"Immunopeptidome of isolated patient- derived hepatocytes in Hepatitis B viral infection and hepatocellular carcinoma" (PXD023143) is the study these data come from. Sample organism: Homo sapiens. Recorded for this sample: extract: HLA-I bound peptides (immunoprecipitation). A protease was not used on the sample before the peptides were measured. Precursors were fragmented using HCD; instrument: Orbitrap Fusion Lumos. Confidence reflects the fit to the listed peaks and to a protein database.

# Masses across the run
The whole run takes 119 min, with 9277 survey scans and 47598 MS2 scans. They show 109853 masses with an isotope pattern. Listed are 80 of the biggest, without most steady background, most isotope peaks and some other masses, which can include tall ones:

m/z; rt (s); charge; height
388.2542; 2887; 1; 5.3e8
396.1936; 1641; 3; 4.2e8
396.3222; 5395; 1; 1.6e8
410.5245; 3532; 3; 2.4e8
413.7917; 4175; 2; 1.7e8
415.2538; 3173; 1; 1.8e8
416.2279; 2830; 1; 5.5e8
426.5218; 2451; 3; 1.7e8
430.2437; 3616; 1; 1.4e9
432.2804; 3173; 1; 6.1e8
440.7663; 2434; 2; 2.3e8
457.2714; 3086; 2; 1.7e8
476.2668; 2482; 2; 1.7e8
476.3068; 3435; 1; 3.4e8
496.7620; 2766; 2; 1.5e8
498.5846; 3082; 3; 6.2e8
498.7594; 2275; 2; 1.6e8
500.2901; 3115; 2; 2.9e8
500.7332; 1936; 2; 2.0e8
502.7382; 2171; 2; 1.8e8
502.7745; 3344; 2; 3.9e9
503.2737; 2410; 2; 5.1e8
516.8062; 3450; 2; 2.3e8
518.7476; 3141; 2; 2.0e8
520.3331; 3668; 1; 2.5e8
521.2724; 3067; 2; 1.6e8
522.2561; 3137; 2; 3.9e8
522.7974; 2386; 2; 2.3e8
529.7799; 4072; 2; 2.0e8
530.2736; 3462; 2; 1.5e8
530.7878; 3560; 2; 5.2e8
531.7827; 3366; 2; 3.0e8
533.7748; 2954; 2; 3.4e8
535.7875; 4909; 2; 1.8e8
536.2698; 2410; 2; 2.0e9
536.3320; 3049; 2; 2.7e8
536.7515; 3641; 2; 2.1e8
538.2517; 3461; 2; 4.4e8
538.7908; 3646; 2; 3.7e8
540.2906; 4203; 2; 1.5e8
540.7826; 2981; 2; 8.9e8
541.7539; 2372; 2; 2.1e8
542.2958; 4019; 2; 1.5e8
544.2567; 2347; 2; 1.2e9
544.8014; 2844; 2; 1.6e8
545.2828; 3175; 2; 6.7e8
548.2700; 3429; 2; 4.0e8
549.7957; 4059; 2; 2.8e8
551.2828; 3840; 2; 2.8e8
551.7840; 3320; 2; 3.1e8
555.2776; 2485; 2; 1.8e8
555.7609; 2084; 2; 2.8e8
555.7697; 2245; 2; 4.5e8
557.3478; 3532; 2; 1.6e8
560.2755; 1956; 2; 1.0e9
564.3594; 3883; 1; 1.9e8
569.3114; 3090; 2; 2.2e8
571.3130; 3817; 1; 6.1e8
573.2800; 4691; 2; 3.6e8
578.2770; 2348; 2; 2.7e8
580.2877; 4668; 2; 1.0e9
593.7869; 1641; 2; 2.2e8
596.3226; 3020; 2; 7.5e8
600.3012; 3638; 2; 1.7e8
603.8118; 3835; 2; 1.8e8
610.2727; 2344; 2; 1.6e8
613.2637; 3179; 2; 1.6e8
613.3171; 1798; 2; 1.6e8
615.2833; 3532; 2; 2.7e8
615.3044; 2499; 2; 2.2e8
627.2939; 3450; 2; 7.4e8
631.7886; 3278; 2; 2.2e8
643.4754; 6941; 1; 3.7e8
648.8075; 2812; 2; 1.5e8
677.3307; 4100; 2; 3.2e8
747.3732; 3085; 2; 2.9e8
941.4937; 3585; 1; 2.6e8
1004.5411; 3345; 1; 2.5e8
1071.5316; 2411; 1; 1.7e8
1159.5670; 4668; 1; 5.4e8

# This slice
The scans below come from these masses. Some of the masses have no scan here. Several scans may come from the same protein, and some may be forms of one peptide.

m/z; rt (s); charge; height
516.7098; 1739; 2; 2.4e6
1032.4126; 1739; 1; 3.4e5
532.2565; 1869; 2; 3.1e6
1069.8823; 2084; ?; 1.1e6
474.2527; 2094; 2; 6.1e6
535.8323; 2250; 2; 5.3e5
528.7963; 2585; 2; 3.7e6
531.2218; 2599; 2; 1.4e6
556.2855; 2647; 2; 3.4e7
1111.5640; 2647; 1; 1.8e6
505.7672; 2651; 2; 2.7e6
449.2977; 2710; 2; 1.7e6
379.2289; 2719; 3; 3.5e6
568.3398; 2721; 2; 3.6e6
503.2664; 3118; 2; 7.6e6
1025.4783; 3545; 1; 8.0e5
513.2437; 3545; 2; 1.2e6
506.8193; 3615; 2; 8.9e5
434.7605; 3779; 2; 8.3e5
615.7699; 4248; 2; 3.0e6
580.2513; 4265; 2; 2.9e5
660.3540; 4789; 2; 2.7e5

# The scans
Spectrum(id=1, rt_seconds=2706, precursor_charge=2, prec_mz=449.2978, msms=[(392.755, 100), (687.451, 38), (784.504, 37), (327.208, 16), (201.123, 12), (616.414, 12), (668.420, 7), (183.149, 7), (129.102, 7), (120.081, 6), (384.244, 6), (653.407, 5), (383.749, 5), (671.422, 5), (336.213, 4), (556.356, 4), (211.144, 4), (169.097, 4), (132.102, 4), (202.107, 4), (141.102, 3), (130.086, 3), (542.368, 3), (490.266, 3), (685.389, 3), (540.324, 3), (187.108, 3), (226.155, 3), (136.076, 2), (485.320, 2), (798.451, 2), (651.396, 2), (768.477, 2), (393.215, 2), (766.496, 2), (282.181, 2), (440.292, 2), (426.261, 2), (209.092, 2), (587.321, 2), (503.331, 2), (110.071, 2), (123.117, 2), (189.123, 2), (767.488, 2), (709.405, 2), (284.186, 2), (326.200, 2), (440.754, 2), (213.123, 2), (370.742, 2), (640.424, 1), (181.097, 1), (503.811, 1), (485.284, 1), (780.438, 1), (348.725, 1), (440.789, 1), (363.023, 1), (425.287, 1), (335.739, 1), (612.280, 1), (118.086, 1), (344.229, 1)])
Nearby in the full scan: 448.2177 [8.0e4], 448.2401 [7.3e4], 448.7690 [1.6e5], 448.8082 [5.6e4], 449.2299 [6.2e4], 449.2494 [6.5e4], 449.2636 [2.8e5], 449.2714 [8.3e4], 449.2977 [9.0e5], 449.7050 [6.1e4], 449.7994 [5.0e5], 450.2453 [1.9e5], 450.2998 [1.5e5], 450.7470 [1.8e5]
Sequences that fit:
1. LPALRSKL (fairly confident, 90%)
Source protein: Dynamin-2 (DNM2, P50570)
Peak assignments: 132.102 -> y1, 141.102 -> internal PA-CO, 169.097 -> internal PA, 183.149 -> a2, 211.144 -> b2, 282.181 -> b3, 344.229 -> y6++, 383.749 -> b7++, 384.244 -> y7-NH3++, 392.755 -> y7++, 440.292 -> precursor-H2O++, 440.789 -> precursor-NH3++, 485.320 -> y4-H2O, 503.331 -> y4, 616.414 -> y5, 653.407 -> internal PALRSK, 687.451 -> y6, 766.496 -> b7, 784.504 -> y7

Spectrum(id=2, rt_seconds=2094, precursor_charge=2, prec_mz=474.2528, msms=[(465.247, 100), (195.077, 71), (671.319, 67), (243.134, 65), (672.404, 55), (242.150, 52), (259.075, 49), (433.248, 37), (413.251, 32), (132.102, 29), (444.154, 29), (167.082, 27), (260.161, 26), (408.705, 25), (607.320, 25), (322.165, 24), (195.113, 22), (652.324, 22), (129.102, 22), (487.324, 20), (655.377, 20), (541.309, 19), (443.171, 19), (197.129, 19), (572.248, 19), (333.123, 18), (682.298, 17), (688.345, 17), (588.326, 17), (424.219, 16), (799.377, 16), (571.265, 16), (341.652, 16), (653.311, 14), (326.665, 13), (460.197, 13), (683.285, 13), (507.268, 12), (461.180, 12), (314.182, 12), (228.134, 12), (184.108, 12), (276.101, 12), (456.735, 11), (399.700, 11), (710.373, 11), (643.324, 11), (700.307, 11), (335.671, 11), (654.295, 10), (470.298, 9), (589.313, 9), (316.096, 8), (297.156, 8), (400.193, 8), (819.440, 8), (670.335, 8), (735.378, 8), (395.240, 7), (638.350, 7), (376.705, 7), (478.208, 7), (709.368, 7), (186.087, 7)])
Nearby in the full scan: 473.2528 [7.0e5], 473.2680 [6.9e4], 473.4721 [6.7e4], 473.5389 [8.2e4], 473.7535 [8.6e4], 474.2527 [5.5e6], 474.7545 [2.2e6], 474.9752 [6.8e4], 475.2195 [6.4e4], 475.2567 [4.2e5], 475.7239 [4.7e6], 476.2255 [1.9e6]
Sequences that fit:
1. QM(ox)GQKVQL (confident, 99%)
Source protein: Guanylate-binding protein 1 (GBP1, P32455) (or a close relative)
Peak assignments: 132.102 -> y1, 186.087 -> internal GQ, 228.134 -> internal VQ, 242.150 -> y2-H2O, 243.134 -> y2-NH3, 259.075 -> b2-NH3, 260.161 -> y2, 276.101 -> b2, 314.182 -> internal GQK, 316.096 -> b3-NH3, 333.123 -> b3, 335.671 -> b6-H2O++, 399.700 -> b7-H2O++, 400.193 -> b7-NH3++, 408.705 -> b7++, 413.251 -> internal GQKV, 443.171 -> b4-H2O, 444.154 -> b4-NH3, 461.180 -> b4, 465.247 -> precursor-H2O++, 470.298 -> y4-NH3, 487.324 -> y4, 571.265 -> b5-H2O, 572.248 -> b5-NH3, 655.377 -> y6-NH3, 670.335 -> b6-H2O, 671.319 -> b6-NH3, 672.404 -> y6, 688.345 -> b6, 799.377 -> b7-NH3, 819.440 -> y7

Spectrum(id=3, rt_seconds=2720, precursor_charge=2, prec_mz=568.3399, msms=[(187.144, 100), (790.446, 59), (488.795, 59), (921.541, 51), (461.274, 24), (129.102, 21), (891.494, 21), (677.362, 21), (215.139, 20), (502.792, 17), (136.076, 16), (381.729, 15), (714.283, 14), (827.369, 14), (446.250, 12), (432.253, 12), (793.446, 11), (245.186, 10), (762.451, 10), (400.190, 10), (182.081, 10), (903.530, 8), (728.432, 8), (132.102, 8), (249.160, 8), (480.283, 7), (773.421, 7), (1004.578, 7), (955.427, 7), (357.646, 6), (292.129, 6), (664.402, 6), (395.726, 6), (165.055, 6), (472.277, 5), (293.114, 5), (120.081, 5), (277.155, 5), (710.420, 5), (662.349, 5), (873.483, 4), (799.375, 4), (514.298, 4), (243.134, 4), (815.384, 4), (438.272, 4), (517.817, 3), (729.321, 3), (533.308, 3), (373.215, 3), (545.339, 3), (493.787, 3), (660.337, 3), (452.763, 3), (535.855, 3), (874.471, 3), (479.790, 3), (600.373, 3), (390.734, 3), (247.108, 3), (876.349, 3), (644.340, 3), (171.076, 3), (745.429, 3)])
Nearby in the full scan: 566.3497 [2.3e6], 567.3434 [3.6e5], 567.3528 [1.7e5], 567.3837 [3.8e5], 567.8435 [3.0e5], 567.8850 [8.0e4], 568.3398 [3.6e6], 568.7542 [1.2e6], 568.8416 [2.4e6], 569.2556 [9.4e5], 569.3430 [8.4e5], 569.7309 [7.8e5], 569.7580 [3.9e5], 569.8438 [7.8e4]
Sequences that fit:
1. TIKEKQYIL (confident, 99%)
Source protein: LYR motif-containing protein 1 (LYRM1, O43325)
Peak assignments: 132.102 -> y1, 136.076 -> immonium Y, 187.144 -> a2, 215.139 -> b2, 245.186 -> y2, 249.160 -> internal YI-CO, 277.155 -> internal YI, 292.129 -> internal QY, 446.250 -> b7++, 452.763 -> y7-NH3++, 461.274 -> y7++, 472.277 -> b4, 493.787 -> b8-H2O++, 502.792 -> b8++, 514.298 -> internal KEKQ, 517.817 -> y8++, 533.308 -> internal KQYI, 600.373 -> b5, 664.402 -> y5, 710.420 -> b6-H2O, 728.432 -> b6, 793.446 -> y6, 873.483 -> b7-H2O, 874.471 -> b7-NH3, 891.494 -> b7, 903.530 -> y7-H2O, 921.541 -> y7, 1004.578 -> b8

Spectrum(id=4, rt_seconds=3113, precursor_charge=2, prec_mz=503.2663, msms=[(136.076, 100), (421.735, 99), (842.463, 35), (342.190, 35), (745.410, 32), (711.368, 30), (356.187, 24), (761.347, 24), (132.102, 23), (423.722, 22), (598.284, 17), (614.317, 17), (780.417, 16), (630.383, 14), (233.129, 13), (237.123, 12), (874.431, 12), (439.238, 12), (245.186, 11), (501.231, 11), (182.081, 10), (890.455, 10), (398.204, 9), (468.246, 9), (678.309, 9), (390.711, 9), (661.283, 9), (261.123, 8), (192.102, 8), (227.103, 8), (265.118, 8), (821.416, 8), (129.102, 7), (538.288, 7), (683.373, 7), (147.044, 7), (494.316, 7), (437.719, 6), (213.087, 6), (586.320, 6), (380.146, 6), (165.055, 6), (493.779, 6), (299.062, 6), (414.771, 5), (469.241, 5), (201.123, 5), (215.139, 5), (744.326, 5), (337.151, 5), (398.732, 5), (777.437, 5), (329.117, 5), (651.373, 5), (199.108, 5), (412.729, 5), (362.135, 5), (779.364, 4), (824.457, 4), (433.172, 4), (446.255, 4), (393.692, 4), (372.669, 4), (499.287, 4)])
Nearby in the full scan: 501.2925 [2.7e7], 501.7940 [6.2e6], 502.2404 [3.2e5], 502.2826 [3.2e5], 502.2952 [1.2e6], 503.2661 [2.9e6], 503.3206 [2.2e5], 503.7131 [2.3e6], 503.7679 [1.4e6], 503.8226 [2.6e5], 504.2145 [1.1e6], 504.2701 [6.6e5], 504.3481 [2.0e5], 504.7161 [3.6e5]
Sequences that fit:
1. YPDGKAEIL (confident, 99%)
Source protein: Rap guanine nucleotide exchange factor 2 (RAPGEF2, Q9Y4G8)
Peak assignments: 132.102 -> y1, 136.076 -> immonium Y, 213.087 -> internal PD, 233.129 -> a2, 245.186 -> y2, 261.123 -> b2, 398.204 -> internal PDGK, 412.729 -> y8-H2O++, 421.735 -> y8++, 433.172 -> b4, 437.719 -> b8++, 469.241 -> internal PDGKA, 598.284 -> internal PDGKAE, 630.383 -> y6, 744.326 -> b7-NH3, 745.410 -> y7, 761.347 -> b7, 824.457 -> y8-H2O, 842.463 -> y8, 874.431 -> b8

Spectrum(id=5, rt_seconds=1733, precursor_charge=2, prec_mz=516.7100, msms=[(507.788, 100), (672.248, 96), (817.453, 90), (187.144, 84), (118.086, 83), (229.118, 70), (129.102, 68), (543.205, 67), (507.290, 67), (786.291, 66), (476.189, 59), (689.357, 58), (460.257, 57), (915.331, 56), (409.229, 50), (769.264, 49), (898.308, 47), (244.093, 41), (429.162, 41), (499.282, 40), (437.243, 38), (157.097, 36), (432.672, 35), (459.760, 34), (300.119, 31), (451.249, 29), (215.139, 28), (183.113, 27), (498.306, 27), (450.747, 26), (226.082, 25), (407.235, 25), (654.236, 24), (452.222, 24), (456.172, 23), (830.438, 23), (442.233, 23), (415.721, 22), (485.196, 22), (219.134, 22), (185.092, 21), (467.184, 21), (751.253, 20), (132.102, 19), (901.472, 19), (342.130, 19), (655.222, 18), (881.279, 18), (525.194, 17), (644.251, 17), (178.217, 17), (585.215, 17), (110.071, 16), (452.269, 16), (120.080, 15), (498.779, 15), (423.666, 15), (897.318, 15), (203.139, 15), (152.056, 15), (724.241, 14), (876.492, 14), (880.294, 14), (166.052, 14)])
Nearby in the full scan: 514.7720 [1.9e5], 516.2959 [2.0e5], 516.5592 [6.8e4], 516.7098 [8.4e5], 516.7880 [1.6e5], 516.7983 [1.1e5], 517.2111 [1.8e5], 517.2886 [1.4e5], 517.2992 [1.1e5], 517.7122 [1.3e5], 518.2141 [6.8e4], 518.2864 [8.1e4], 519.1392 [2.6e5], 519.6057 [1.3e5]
Sequences that fit:
1. SPDENENEV (confident, 98%)
Source protein: Guanylate-binding protein 1 (GBP1, P32455)
Peak assignments: 118.086 -> y1, 157.097 -> a2, 185.092 -> b2, 229.118 -> y2-H2O, 300.119 -> b3, 342.130 -> internal PDE, 429.162 -> b4, 456.172 -> internal PDEN, 525.194 -> b5-H2O, 543.205 -> b5, 585.215 -> internal PDENE, 644.251 -> a6, 654.236 -> b6-H2O, 655.222 -> b6-NH3, 672.248 -> b6, 769.264 -> b7-NH3, 786.291 -> b7, 897.318 -> b8-H2O, 898.308 -> b8-NH3, 915.331 -> b8

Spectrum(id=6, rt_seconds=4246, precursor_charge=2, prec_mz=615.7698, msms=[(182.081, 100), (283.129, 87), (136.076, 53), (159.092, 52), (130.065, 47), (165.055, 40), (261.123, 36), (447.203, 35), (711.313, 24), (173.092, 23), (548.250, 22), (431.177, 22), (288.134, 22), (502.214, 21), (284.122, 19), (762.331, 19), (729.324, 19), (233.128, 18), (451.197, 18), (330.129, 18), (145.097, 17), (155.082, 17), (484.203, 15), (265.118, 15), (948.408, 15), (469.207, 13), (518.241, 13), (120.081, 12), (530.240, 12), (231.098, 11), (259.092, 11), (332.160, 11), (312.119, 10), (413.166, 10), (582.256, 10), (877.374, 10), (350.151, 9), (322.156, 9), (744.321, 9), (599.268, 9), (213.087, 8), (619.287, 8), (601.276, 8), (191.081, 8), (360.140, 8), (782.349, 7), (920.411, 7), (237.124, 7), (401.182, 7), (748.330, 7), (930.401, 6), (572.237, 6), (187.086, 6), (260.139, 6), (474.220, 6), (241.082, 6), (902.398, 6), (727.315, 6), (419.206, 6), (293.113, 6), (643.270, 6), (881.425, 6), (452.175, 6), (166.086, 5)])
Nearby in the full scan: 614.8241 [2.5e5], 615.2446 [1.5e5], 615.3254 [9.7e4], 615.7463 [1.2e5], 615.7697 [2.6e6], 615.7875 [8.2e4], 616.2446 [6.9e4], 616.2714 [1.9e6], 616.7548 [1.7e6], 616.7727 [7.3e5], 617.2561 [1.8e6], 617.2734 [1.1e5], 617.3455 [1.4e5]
Sequences that fit:
1. ATEEAPYWTY (confident, 99%)
Source protein: Cholinephosphotransferase 1 (CHPT1, Q8WUD6)
Peak assignments: 136.076 -> immonium Y, 145.097 -> a2, 155.082 -> b2-H2O, 159.092 -> immonium W, 173.092 -> b2, 182.081 -> y1, 213.087 -> internal TE-H2O, 231.098 -> internal TE, 233.128 -> internal PY-CO, 241.082 -> internal EE-H2O, 259.092 -> internal EE, 260.139 -> internal WT-CO, 261.123 -> internal PY, 265.118 -> y2-H2O, 283.129 -> y2, 284.122 -> b3-H2O, 288.134 -> internal WT, 312.119 -> internal EEA-H2O, 322.156 -> internal YW-CO, 330.129 -> internal EEA, 332.160 -> internal APY, 350.151 -> internal YW, 360.140 -> internal TEE, 413.166 -> b4-H2O, 431.177 -> b4, 447.203 -> internal PYW, 451.197 -> y3-H2O, 469.207 -> y3, 474.220 -> a5, 484.203 -> b5-H2O, 502.214 -> b5, 518.241 -> internal APYW, 548.250 -> internal PYWT, 599.268 -> b6, 711.313 -> y5-H2O, 729.324 -> y5, 744.321 -> b7-H2O, 762.331 -> b7, 782.349 -> y6-H2O, 920.411 -> a8, 930.401 -> b8-H2O, 948.408 -> b8

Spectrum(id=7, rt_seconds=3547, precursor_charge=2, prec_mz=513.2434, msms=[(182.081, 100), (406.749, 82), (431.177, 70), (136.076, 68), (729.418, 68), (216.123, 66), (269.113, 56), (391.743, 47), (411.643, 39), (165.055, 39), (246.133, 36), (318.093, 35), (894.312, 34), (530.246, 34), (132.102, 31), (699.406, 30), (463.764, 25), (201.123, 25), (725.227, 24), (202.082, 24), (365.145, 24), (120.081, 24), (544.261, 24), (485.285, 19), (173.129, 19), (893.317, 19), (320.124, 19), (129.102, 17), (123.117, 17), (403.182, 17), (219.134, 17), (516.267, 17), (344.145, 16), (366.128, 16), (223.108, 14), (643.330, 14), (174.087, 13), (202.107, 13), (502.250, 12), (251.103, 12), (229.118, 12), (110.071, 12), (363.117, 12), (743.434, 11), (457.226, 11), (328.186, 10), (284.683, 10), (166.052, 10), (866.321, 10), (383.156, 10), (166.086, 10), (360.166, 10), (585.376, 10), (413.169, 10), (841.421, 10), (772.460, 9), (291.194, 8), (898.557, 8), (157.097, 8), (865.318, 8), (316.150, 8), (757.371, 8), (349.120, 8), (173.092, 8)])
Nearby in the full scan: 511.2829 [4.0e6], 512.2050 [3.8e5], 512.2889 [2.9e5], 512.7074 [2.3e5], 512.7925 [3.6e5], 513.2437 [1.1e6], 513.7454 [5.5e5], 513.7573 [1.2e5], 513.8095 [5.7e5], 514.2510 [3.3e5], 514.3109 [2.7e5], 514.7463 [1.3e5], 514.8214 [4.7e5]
Sequences that fit:
1. ISDDLVNSY (confident, 99%)
Source protein: Retinoblastoma-like protein 2 (RBL2, Q08999)
Peak assignments: 136.076 -> immonium Y, 173.129 -> a2, 182.081 -> y1, 201.123 -> b2, 251.103 -> y2-H2O, 269.113 -> y2, 316.150 -> b3, 318.093 -> internal SDD, 328.186 -> internal DLV, 344.145 -> internal DDL, 365.145 -> y3-H2O, 366.128 -> y3-NH3, 383.156 -> y3, 403.182 -> a4, 413.169 -> b4-H2O, 431.177 -> b4, 516.267 -> a5, 544.261 -> b5, 643.330 -> b6, 757.371 -> b7

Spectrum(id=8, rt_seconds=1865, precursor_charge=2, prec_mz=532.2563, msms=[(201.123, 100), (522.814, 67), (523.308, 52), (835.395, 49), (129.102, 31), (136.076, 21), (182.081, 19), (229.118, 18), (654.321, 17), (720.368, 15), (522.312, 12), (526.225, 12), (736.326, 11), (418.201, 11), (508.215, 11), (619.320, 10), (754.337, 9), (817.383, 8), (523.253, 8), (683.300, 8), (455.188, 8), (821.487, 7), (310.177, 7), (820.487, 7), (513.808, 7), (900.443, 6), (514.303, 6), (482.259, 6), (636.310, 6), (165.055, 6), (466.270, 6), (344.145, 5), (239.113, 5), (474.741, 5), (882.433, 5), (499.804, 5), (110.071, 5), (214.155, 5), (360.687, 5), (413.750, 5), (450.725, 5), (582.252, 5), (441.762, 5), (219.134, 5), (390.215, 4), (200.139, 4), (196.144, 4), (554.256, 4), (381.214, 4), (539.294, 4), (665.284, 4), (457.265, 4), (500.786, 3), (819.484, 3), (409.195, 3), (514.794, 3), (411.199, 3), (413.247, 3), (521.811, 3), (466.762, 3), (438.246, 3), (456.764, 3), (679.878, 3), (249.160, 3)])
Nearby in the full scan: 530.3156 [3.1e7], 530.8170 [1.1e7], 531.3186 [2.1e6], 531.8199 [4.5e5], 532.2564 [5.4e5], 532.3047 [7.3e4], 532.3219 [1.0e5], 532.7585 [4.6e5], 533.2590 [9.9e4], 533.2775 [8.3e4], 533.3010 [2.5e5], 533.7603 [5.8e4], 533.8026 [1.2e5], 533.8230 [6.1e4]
Sequences that fit:
1. DIDTHTAKY (confident, 99%)
Source protein: Carbonic anhydrase 2 (CA2, P00918)
Peak assignments: 110.071 -> immonium H, 136.076 -> immonium Y, 182.081 -> y1, 200.139 -> internal AK, 201.123 -> a2, 229.118 -> b2, 239.113 -> internal TH, 310.177 -> y2, 344.145 -> b3, 360.687 -> y6++, 381.214 -> y3, 409.195 -> y7-H2O++, 411.199 -> internal THTA, 418.201 -> y7++, 438.246 -> internal HTAK, 455.188 -> internal DTHT, 474.741 -> y8++, 482.259 -> y4, 523.253 -> precursor-H2O++, 554.256 -> a5, 582.252 -> b5, 619.320 -> y5, 665.284 -> b6-H2O, 683.300 -> b6, 720.368 -> y6, 736.326 -> b7-H2O, 754.337 -> b7, 817.383 -> y7-H2O, 835.395 -> y7, 882.433 -> b8

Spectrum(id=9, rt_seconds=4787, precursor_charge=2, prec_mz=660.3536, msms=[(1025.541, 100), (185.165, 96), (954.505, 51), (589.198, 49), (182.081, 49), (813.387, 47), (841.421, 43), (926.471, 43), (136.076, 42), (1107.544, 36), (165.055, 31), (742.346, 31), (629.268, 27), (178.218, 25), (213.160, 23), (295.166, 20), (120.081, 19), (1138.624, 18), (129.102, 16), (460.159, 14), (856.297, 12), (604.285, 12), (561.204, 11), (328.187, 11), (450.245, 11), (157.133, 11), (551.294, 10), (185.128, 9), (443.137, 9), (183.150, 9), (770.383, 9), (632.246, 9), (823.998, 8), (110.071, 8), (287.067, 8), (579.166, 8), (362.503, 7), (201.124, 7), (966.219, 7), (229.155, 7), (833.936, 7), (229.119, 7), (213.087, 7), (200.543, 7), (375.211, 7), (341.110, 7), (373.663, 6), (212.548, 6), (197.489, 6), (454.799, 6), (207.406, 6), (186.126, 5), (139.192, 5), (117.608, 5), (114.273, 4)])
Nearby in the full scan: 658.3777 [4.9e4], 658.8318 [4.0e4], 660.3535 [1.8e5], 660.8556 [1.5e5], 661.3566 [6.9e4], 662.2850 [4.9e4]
Sequences that fit:
1. VIDFTGHALALY (confident, 99%)
Source protein: Rab GDP dissociation inhibitor beta (GDI2, P50395) (or a close relative)
Peak assignments: 110.071 -> immonium H, 120.081 -> immonium F, 136.076 -> immonium Y, 157.133 -> internal AL-CO, 182.081 -> y1, 185.128 -> internal AL, 185.165 -> a2, 201.124 -> internal ID-CO, 213.160 -> b2, 229.119 -> internal ID, 295.166 -> y2, 328.187 -> b3, 770.383 -> b7, 841.421 -> b8, 954.505 -> b9, 1025.541 -> b10, 1107.544 -> y10, 1138.624 -> b11

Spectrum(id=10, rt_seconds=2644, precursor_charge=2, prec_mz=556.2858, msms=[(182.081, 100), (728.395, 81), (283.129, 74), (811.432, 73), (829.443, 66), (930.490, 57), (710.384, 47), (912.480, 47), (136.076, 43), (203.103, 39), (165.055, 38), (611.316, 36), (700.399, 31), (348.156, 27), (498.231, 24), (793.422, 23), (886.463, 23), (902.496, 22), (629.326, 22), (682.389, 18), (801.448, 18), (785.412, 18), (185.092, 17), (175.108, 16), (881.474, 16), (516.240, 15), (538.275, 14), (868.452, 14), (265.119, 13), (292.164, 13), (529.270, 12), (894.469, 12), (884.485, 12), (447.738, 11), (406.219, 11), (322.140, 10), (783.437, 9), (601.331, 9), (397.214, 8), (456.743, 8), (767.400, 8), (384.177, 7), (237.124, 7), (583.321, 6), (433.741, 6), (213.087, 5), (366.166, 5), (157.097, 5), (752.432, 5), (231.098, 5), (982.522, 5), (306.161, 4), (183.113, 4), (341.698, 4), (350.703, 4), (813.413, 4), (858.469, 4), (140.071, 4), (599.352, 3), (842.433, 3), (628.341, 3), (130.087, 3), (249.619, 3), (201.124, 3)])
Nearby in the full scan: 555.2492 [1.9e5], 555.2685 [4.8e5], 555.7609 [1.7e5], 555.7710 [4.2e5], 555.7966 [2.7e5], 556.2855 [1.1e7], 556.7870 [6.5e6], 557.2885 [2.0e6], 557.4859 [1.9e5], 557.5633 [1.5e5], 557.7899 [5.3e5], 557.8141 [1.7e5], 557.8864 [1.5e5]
Sequences that fit:
1. ETERIVTTY (confident, 99%)
Source protein: Dynamin-2 (DNM2, P50570)
Peak assignments: 136.076 -> immonium Y, 182.081 -> y1, 183.113 -> internal VT-H2O, 201.124 -> internal VT, 203.103 -> a2, 213.087 -> b2-H2O, 231.098 -> b2, 249.619 -> b4-H2O++, 265.119 -> y2-H2O, 283.129 -> y2, 306.161 -> b5-H2O++, 366.166 -> y3-H2O, 384.177 -> y3, 406.219 -> b7-H2O++, 456.743 -> b8-H2O++, 498.231 -> b4-H2O, 516.240 -> b4, 601.331 -> a5, 611.316 -> b5-H2O, 629.326 -> b5, 700.399 -> a6, 710.384 -> b6-H2O, 728.395 -> b6, 752.432 -> y6, 801.448 -> a7, 811.432 -> b7-H2O, 829.443 -> b7, 881.474 -> y7, 902.496 -> a8, 912.480 -> b8-H2O, 930.490 -> b8, 982.522 -> y8

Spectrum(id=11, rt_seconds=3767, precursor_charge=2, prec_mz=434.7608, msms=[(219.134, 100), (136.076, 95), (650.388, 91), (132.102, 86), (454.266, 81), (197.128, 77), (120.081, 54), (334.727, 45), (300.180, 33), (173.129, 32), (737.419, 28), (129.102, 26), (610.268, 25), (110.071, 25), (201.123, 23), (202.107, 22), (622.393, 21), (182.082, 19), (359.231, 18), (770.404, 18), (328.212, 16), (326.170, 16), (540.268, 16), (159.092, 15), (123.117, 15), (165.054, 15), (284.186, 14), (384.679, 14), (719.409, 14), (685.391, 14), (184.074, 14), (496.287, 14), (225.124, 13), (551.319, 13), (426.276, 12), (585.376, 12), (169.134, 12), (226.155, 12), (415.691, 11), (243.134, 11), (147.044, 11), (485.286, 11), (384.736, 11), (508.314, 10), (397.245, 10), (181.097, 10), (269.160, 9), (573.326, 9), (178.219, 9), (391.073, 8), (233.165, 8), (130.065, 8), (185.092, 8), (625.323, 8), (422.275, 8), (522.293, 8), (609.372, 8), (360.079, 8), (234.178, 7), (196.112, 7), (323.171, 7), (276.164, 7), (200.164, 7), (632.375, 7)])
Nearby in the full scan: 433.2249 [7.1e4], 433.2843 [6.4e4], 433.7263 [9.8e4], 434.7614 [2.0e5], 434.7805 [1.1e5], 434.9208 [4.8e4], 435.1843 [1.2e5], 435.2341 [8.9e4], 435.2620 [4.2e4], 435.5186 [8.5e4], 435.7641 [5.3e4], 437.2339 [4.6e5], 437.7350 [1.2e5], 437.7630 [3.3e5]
Sequences that fit:
1. KPDLPVSL (leaning, 70%)
2. PKEVPVSL (doubtful, 30%)
Source protein: Msx2-interacting protein (SPEN, Q96T58), if the peptide is right
Peak assignments, assuming the first: 132.102 -> y1, 201.123 -> y2-H2O, 219.134 -> y2, 226.155 -> b2, 276.164 -> b5++, 323.171 -> b3-H2O, 326.170 -> internal PDL, 397.245 -> y4-H2O, 454.266 -> b4, 522.293 -> internal PDLPV, 551.319 -> b5, 622.393 -> a6, 632.375 -> b6-H2O, 650.388 -> b6, 719.409 -> b7-H2O, 737.419 -> b7

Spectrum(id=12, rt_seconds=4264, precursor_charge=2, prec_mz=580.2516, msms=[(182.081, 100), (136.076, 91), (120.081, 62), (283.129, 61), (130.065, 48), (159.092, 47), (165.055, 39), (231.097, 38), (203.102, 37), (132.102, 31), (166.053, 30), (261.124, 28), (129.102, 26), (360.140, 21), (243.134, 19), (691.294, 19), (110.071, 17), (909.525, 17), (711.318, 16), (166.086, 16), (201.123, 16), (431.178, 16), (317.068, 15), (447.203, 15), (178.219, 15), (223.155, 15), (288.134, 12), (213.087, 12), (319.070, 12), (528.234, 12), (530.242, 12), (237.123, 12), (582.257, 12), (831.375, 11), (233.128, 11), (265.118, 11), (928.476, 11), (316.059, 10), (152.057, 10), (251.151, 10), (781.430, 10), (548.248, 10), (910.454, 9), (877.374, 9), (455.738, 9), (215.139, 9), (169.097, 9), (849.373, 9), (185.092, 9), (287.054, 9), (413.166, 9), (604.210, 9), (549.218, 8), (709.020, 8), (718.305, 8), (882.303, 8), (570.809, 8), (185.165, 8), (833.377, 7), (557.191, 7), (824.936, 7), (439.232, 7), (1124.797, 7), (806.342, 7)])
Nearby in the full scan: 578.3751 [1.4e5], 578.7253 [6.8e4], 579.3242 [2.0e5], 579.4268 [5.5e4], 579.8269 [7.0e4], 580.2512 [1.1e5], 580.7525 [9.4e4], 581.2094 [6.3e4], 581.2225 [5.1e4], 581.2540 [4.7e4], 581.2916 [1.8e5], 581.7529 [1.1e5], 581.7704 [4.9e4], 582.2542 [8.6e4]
Relative to scan 6, the neutral mass is about 71.04 Da lighter. The peaks in common include scan 6's y1 and y2. Moved by the same mass: that scan's b4 to 360.140 (b3 here), b5 to 431.178 (b4 here), b6 to 528.234 (b5 here), b7 to 691.294 (b6 here), b8 to 877.374 (b7 here).
Sequences that fit:
1. TEEAPYWTY (confident, 99%)
Source protein: Cholinephosphotransferase 1 (CHPT1, Q8WUD6)
Peak assignments: 136.076 -> immonium Y, 159.092 -> immonium W, 169.097 -> internal AP, 182.081 -> y1, 203.102 -> a2, 213.087 -> b2-H2O, 231.097 -> b2, 233.128 -> internal PY-CO, 261.124 -> internal PY, 265.118 -> y2-H2O, 283.129 -> y2, 288.134 -> internal WT, 360.140 -> b3, 413.166 -> b4-H2O, 431.178 -> b4, 447.203 -> internal PYW, 528.234 -> b5, 548.248 -> internal PYWT, 691.294 -> b6, 711.318 -> y5-H2O, 849.373 -> a7, 877.374 -> b7

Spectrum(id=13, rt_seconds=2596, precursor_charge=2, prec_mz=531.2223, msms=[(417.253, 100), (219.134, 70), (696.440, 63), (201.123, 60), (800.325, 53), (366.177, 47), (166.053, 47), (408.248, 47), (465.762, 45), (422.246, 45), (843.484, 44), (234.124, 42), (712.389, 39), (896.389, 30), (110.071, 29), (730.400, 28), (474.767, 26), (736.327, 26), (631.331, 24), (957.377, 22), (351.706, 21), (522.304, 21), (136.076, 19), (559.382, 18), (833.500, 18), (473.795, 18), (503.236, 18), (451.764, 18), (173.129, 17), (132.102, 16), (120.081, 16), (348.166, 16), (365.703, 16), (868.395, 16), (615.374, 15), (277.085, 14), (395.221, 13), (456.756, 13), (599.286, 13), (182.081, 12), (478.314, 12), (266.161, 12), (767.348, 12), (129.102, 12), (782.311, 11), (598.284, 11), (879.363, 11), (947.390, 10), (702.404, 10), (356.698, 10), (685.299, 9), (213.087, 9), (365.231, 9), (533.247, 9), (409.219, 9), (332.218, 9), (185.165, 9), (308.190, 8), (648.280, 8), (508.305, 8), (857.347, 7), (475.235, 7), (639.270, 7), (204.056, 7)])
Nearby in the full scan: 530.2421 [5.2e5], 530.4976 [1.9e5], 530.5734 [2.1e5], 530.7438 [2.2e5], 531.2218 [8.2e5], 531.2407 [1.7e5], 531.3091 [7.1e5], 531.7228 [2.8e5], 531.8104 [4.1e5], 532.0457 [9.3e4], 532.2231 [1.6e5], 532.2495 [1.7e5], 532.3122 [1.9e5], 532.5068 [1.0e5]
Sequences that fit:
1. NFDRFSEM(ox) (confident, 99%)
Source protein: Prostaglandin E synthase 3 (PTGES3, Q15185)
Peak assignments: 120.081 -> immonium F, 166.053 -> y1, 234.124 -> a2, 277.085 -> y2-H2O, 533.247 -> b4, 685.299 -> y5, 736.327 -> y6-CH4SO, 767.348 -> b6, 782.311 -> y6-H2O, 800.325 -> y6, 868.395 -> a7, 879.363 -> b7-NH3, 896.389 -> b7, 947.390 -> y7
Looks chimeric with: DIHHKVLSL (2+), giving 132.102 -> y1, 219.134 -> y2, 332.218 -> y3, 366.177 -> b3, 503.236 -> b4, 559.382 -> y5, 631.331 -> b5, 696.440 -> y6, 730.400 -> b6, 833.500 -> y7, 843.484 -> b7

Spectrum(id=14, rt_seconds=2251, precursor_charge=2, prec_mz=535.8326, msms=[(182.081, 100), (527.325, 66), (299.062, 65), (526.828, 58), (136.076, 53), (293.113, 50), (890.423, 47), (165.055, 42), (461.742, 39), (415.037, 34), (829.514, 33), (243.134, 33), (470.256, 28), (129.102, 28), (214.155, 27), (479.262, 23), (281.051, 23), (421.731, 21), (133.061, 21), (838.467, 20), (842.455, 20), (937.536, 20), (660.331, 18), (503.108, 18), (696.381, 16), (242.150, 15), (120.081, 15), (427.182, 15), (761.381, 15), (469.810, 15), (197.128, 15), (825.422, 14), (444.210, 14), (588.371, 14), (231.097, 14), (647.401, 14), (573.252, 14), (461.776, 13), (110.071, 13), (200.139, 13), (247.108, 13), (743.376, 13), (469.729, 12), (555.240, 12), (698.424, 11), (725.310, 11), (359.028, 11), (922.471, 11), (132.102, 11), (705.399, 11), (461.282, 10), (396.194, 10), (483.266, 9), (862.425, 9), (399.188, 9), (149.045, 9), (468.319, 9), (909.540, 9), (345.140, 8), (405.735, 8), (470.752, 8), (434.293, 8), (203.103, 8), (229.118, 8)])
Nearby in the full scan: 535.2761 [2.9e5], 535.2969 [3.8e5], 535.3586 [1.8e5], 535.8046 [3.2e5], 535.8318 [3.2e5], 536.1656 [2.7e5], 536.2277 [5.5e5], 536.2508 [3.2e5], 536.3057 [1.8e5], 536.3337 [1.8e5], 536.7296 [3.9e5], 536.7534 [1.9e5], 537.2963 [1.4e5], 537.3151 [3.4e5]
Sequences that fit:
1. QILQKAKEL (leaning, 80%)
2. another sequence or form (doubtful, 20%)
Source protein: TBC1 domain family member 13 (TBC1D13, Q9NVG8), if the peptide is right
Peak assignments: 132.102 -> y1, 214.155 -> a2, 242.150 -> b2, 243.134 -> y2-H2O, 461.282 -> b8-H2O++, 461.776 -> b8-NH3++, 526.828 -> precursor-H2O++, 527.325 -> precursor-NH3++, 588.371 -> y5, 698.424 -> y6-H2O, 829.514 -> y7

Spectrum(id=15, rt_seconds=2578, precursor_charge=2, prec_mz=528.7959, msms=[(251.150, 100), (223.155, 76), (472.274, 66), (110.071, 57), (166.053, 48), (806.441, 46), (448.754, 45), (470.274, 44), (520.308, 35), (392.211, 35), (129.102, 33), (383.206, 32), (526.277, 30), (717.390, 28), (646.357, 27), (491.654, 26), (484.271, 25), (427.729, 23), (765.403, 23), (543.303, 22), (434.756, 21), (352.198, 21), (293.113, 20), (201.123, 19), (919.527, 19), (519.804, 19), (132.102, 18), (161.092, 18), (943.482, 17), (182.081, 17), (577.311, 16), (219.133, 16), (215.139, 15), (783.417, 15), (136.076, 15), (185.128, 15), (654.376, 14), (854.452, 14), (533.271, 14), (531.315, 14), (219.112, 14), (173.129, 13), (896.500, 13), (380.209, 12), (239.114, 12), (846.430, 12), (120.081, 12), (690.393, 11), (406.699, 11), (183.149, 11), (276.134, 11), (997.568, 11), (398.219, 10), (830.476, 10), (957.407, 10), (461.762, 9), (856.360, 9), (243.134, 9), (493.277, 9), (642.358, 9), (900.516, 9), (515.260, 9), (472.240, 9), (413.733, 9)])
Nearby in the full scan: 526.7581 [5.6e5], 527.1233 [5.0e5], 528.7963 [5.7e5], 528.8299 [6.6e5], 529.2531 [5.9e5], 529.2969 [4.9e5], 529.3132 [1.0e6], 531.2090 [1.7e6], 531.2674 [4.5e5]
Sequences that fit:
1. HLFQKELAA (confident, 99%)
Source protein: Guanylate-binding protein 1 (GBP1, P32455)
Peak assignments: 110.071 -> immonium H, 120.081 -> immonium F, 161.092 -> y2, 185.128 -> internal LA, 215.139 -> internal EL-CO, 223.155 -> a2, 243.134 -> internal EL, 251.150 -> b2, 276.134 -> internal FQ, 380.209 -> b3-H2O, 383.206 -> b6-H2O++, 392.211 -> b6++, 398.219 -> b3, 448.754 -> b7++, 484.271 -> b8++, 526.277 -> b4, 531.315 -> y5, 533.271 -> internal FQKE, 654.376 -> b5, 765.403 -> b6-H2O, 783.417 -> b6, 806.441 -> y7, 896.500 -> b7, 919.527 -> y8

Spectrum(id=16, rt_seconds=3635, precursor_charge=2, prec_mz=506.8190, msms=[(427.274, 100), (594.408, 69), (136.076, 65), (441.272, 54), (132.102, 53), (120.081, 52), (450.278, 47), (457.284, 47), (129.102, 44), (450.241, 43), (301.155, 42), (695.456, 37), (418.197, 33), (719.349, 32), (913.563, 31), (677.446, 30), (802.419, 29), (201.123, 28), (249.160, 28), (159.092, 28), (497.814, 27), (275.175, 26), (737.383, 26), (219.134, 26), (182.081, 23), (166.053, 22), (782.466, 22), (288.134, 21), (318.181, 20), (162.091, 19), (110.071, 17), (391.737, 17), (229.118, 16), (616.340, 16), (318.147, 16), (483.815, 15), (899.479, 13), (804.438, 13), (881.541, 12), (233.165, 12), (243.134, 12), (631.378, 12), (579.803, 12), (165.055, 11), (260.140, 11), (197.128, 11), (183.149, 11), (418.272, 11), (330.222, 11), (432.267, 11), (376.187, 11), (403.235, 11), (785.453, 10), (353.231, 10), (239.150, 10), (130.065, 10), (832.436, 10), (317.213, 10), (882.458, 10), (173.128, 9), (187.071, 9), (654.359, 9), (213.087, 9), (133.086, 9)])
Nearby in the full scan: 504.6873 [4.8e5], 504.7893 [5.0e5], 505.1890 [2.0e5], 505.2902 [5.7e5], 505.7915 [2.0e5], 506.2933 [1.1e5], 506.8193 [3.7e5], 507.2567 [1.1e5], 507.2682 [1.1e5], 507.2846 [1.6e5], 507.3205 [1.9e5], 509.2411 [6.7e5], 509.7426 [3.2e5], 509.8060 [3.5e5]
Sequences that fit:
1. VPRLKTWL (confident, 99%)
Source protein: Protein kish-B (TMEM167B, Q9NRX6)
Peak assignments: 132.102 -> y1, 159.092 -> immonium W, 197.128 -> b2, 318.181 -> y2, 353.231 -> b3, 432.267 -> b7-H2O++, 441.272 -> b7++, 457.284 -> y7++, 497.814 -> precursor-H2O++, 594.408 -> b5, 677.446 -> b6-H2O, 695.456 -> b6, 782.466 -> internal PRLKTW, 881.541 -> b7, 913.563 -> y7

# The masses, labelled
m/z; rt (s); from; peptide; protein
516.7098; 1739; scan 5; SPDENENEV; GBP1
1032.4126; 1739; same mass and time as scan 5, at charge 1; SPDENENEV; GBP1
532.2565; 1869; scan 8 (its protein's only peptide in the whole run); DIDTHTAKY; CA2 (rests on one peptide)
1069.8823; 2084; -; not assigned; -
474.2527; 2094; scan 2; QM(ox)GQKVQL; GBP1 (or a close relative)
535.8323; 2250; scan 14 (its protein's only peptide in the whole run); QILQKAKEL (uncertain); TBC1D13, if the peptide is right (rests on one peptide)
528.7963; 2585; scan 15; HLFQKELAA; GBP1
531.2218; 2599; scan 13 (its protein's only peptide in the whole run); NFDRFSEM(ox); PTGES3 (rests on one peptide)
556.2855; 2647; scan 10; ETERIVTTY; DNM2
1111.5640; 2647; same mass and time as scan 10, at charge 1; ETERIVTTY; DNM2
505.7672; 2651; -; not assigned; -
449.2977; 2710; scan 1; LPALRSKL; DNM2
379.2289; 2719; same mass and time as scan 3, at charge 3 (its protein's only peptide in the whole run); TIKEKQYIL; LYRM1 (rests on one peptide)
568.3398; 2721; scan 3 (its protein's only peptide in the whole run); TIKEKQYIL; LYRM1 (rests on one peptide)
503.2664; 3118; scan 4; YPDGKAEIL; RAPGEF2
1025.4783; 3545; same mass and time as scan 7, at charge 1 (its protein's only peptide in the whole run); ISDDLVNSY; RBL2 (rests on one peptide)
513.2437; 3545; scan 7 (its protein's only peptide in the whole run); ISDDLVNSY; RBL2 (rests on one peptide)
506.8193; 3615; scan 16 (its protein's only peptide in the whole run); VPRLKTWL; TMEM167B (rests on one peptide)
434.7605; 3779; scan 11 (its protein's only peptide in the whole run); KPDLPVSL (uncertain); SPEN, if the peptide is right (rests on one peptide)
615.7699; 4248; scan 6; ATEEAPYWTY; CHPT1
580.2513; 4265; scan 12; TEEAPYWTY; CHPT1
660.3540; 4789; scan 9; VIDFTGHALALY; GDI2 (or a close relative)

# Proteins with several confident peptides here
- Scans 1 and 10: 2 peptides of Dynamin-2 (DNM2, P50570). These scans cover residues 293-300 and 455-463 of its 870 residues.
- Scans 2, 5 and 15: 3 peptides of Guanylate-binding protein 1 (GBP1, P32455). These scans cover residues 157-165, 338-345 and 378-386 of its 592 residues. 1 of the peptides could also come from a close relative.
- Scans 6 and 12: 2 peptides of Cholinephosphotransferase 1 (CHPT1, Q8WUD6). These scans cover residues 88-97 of its 406 residues.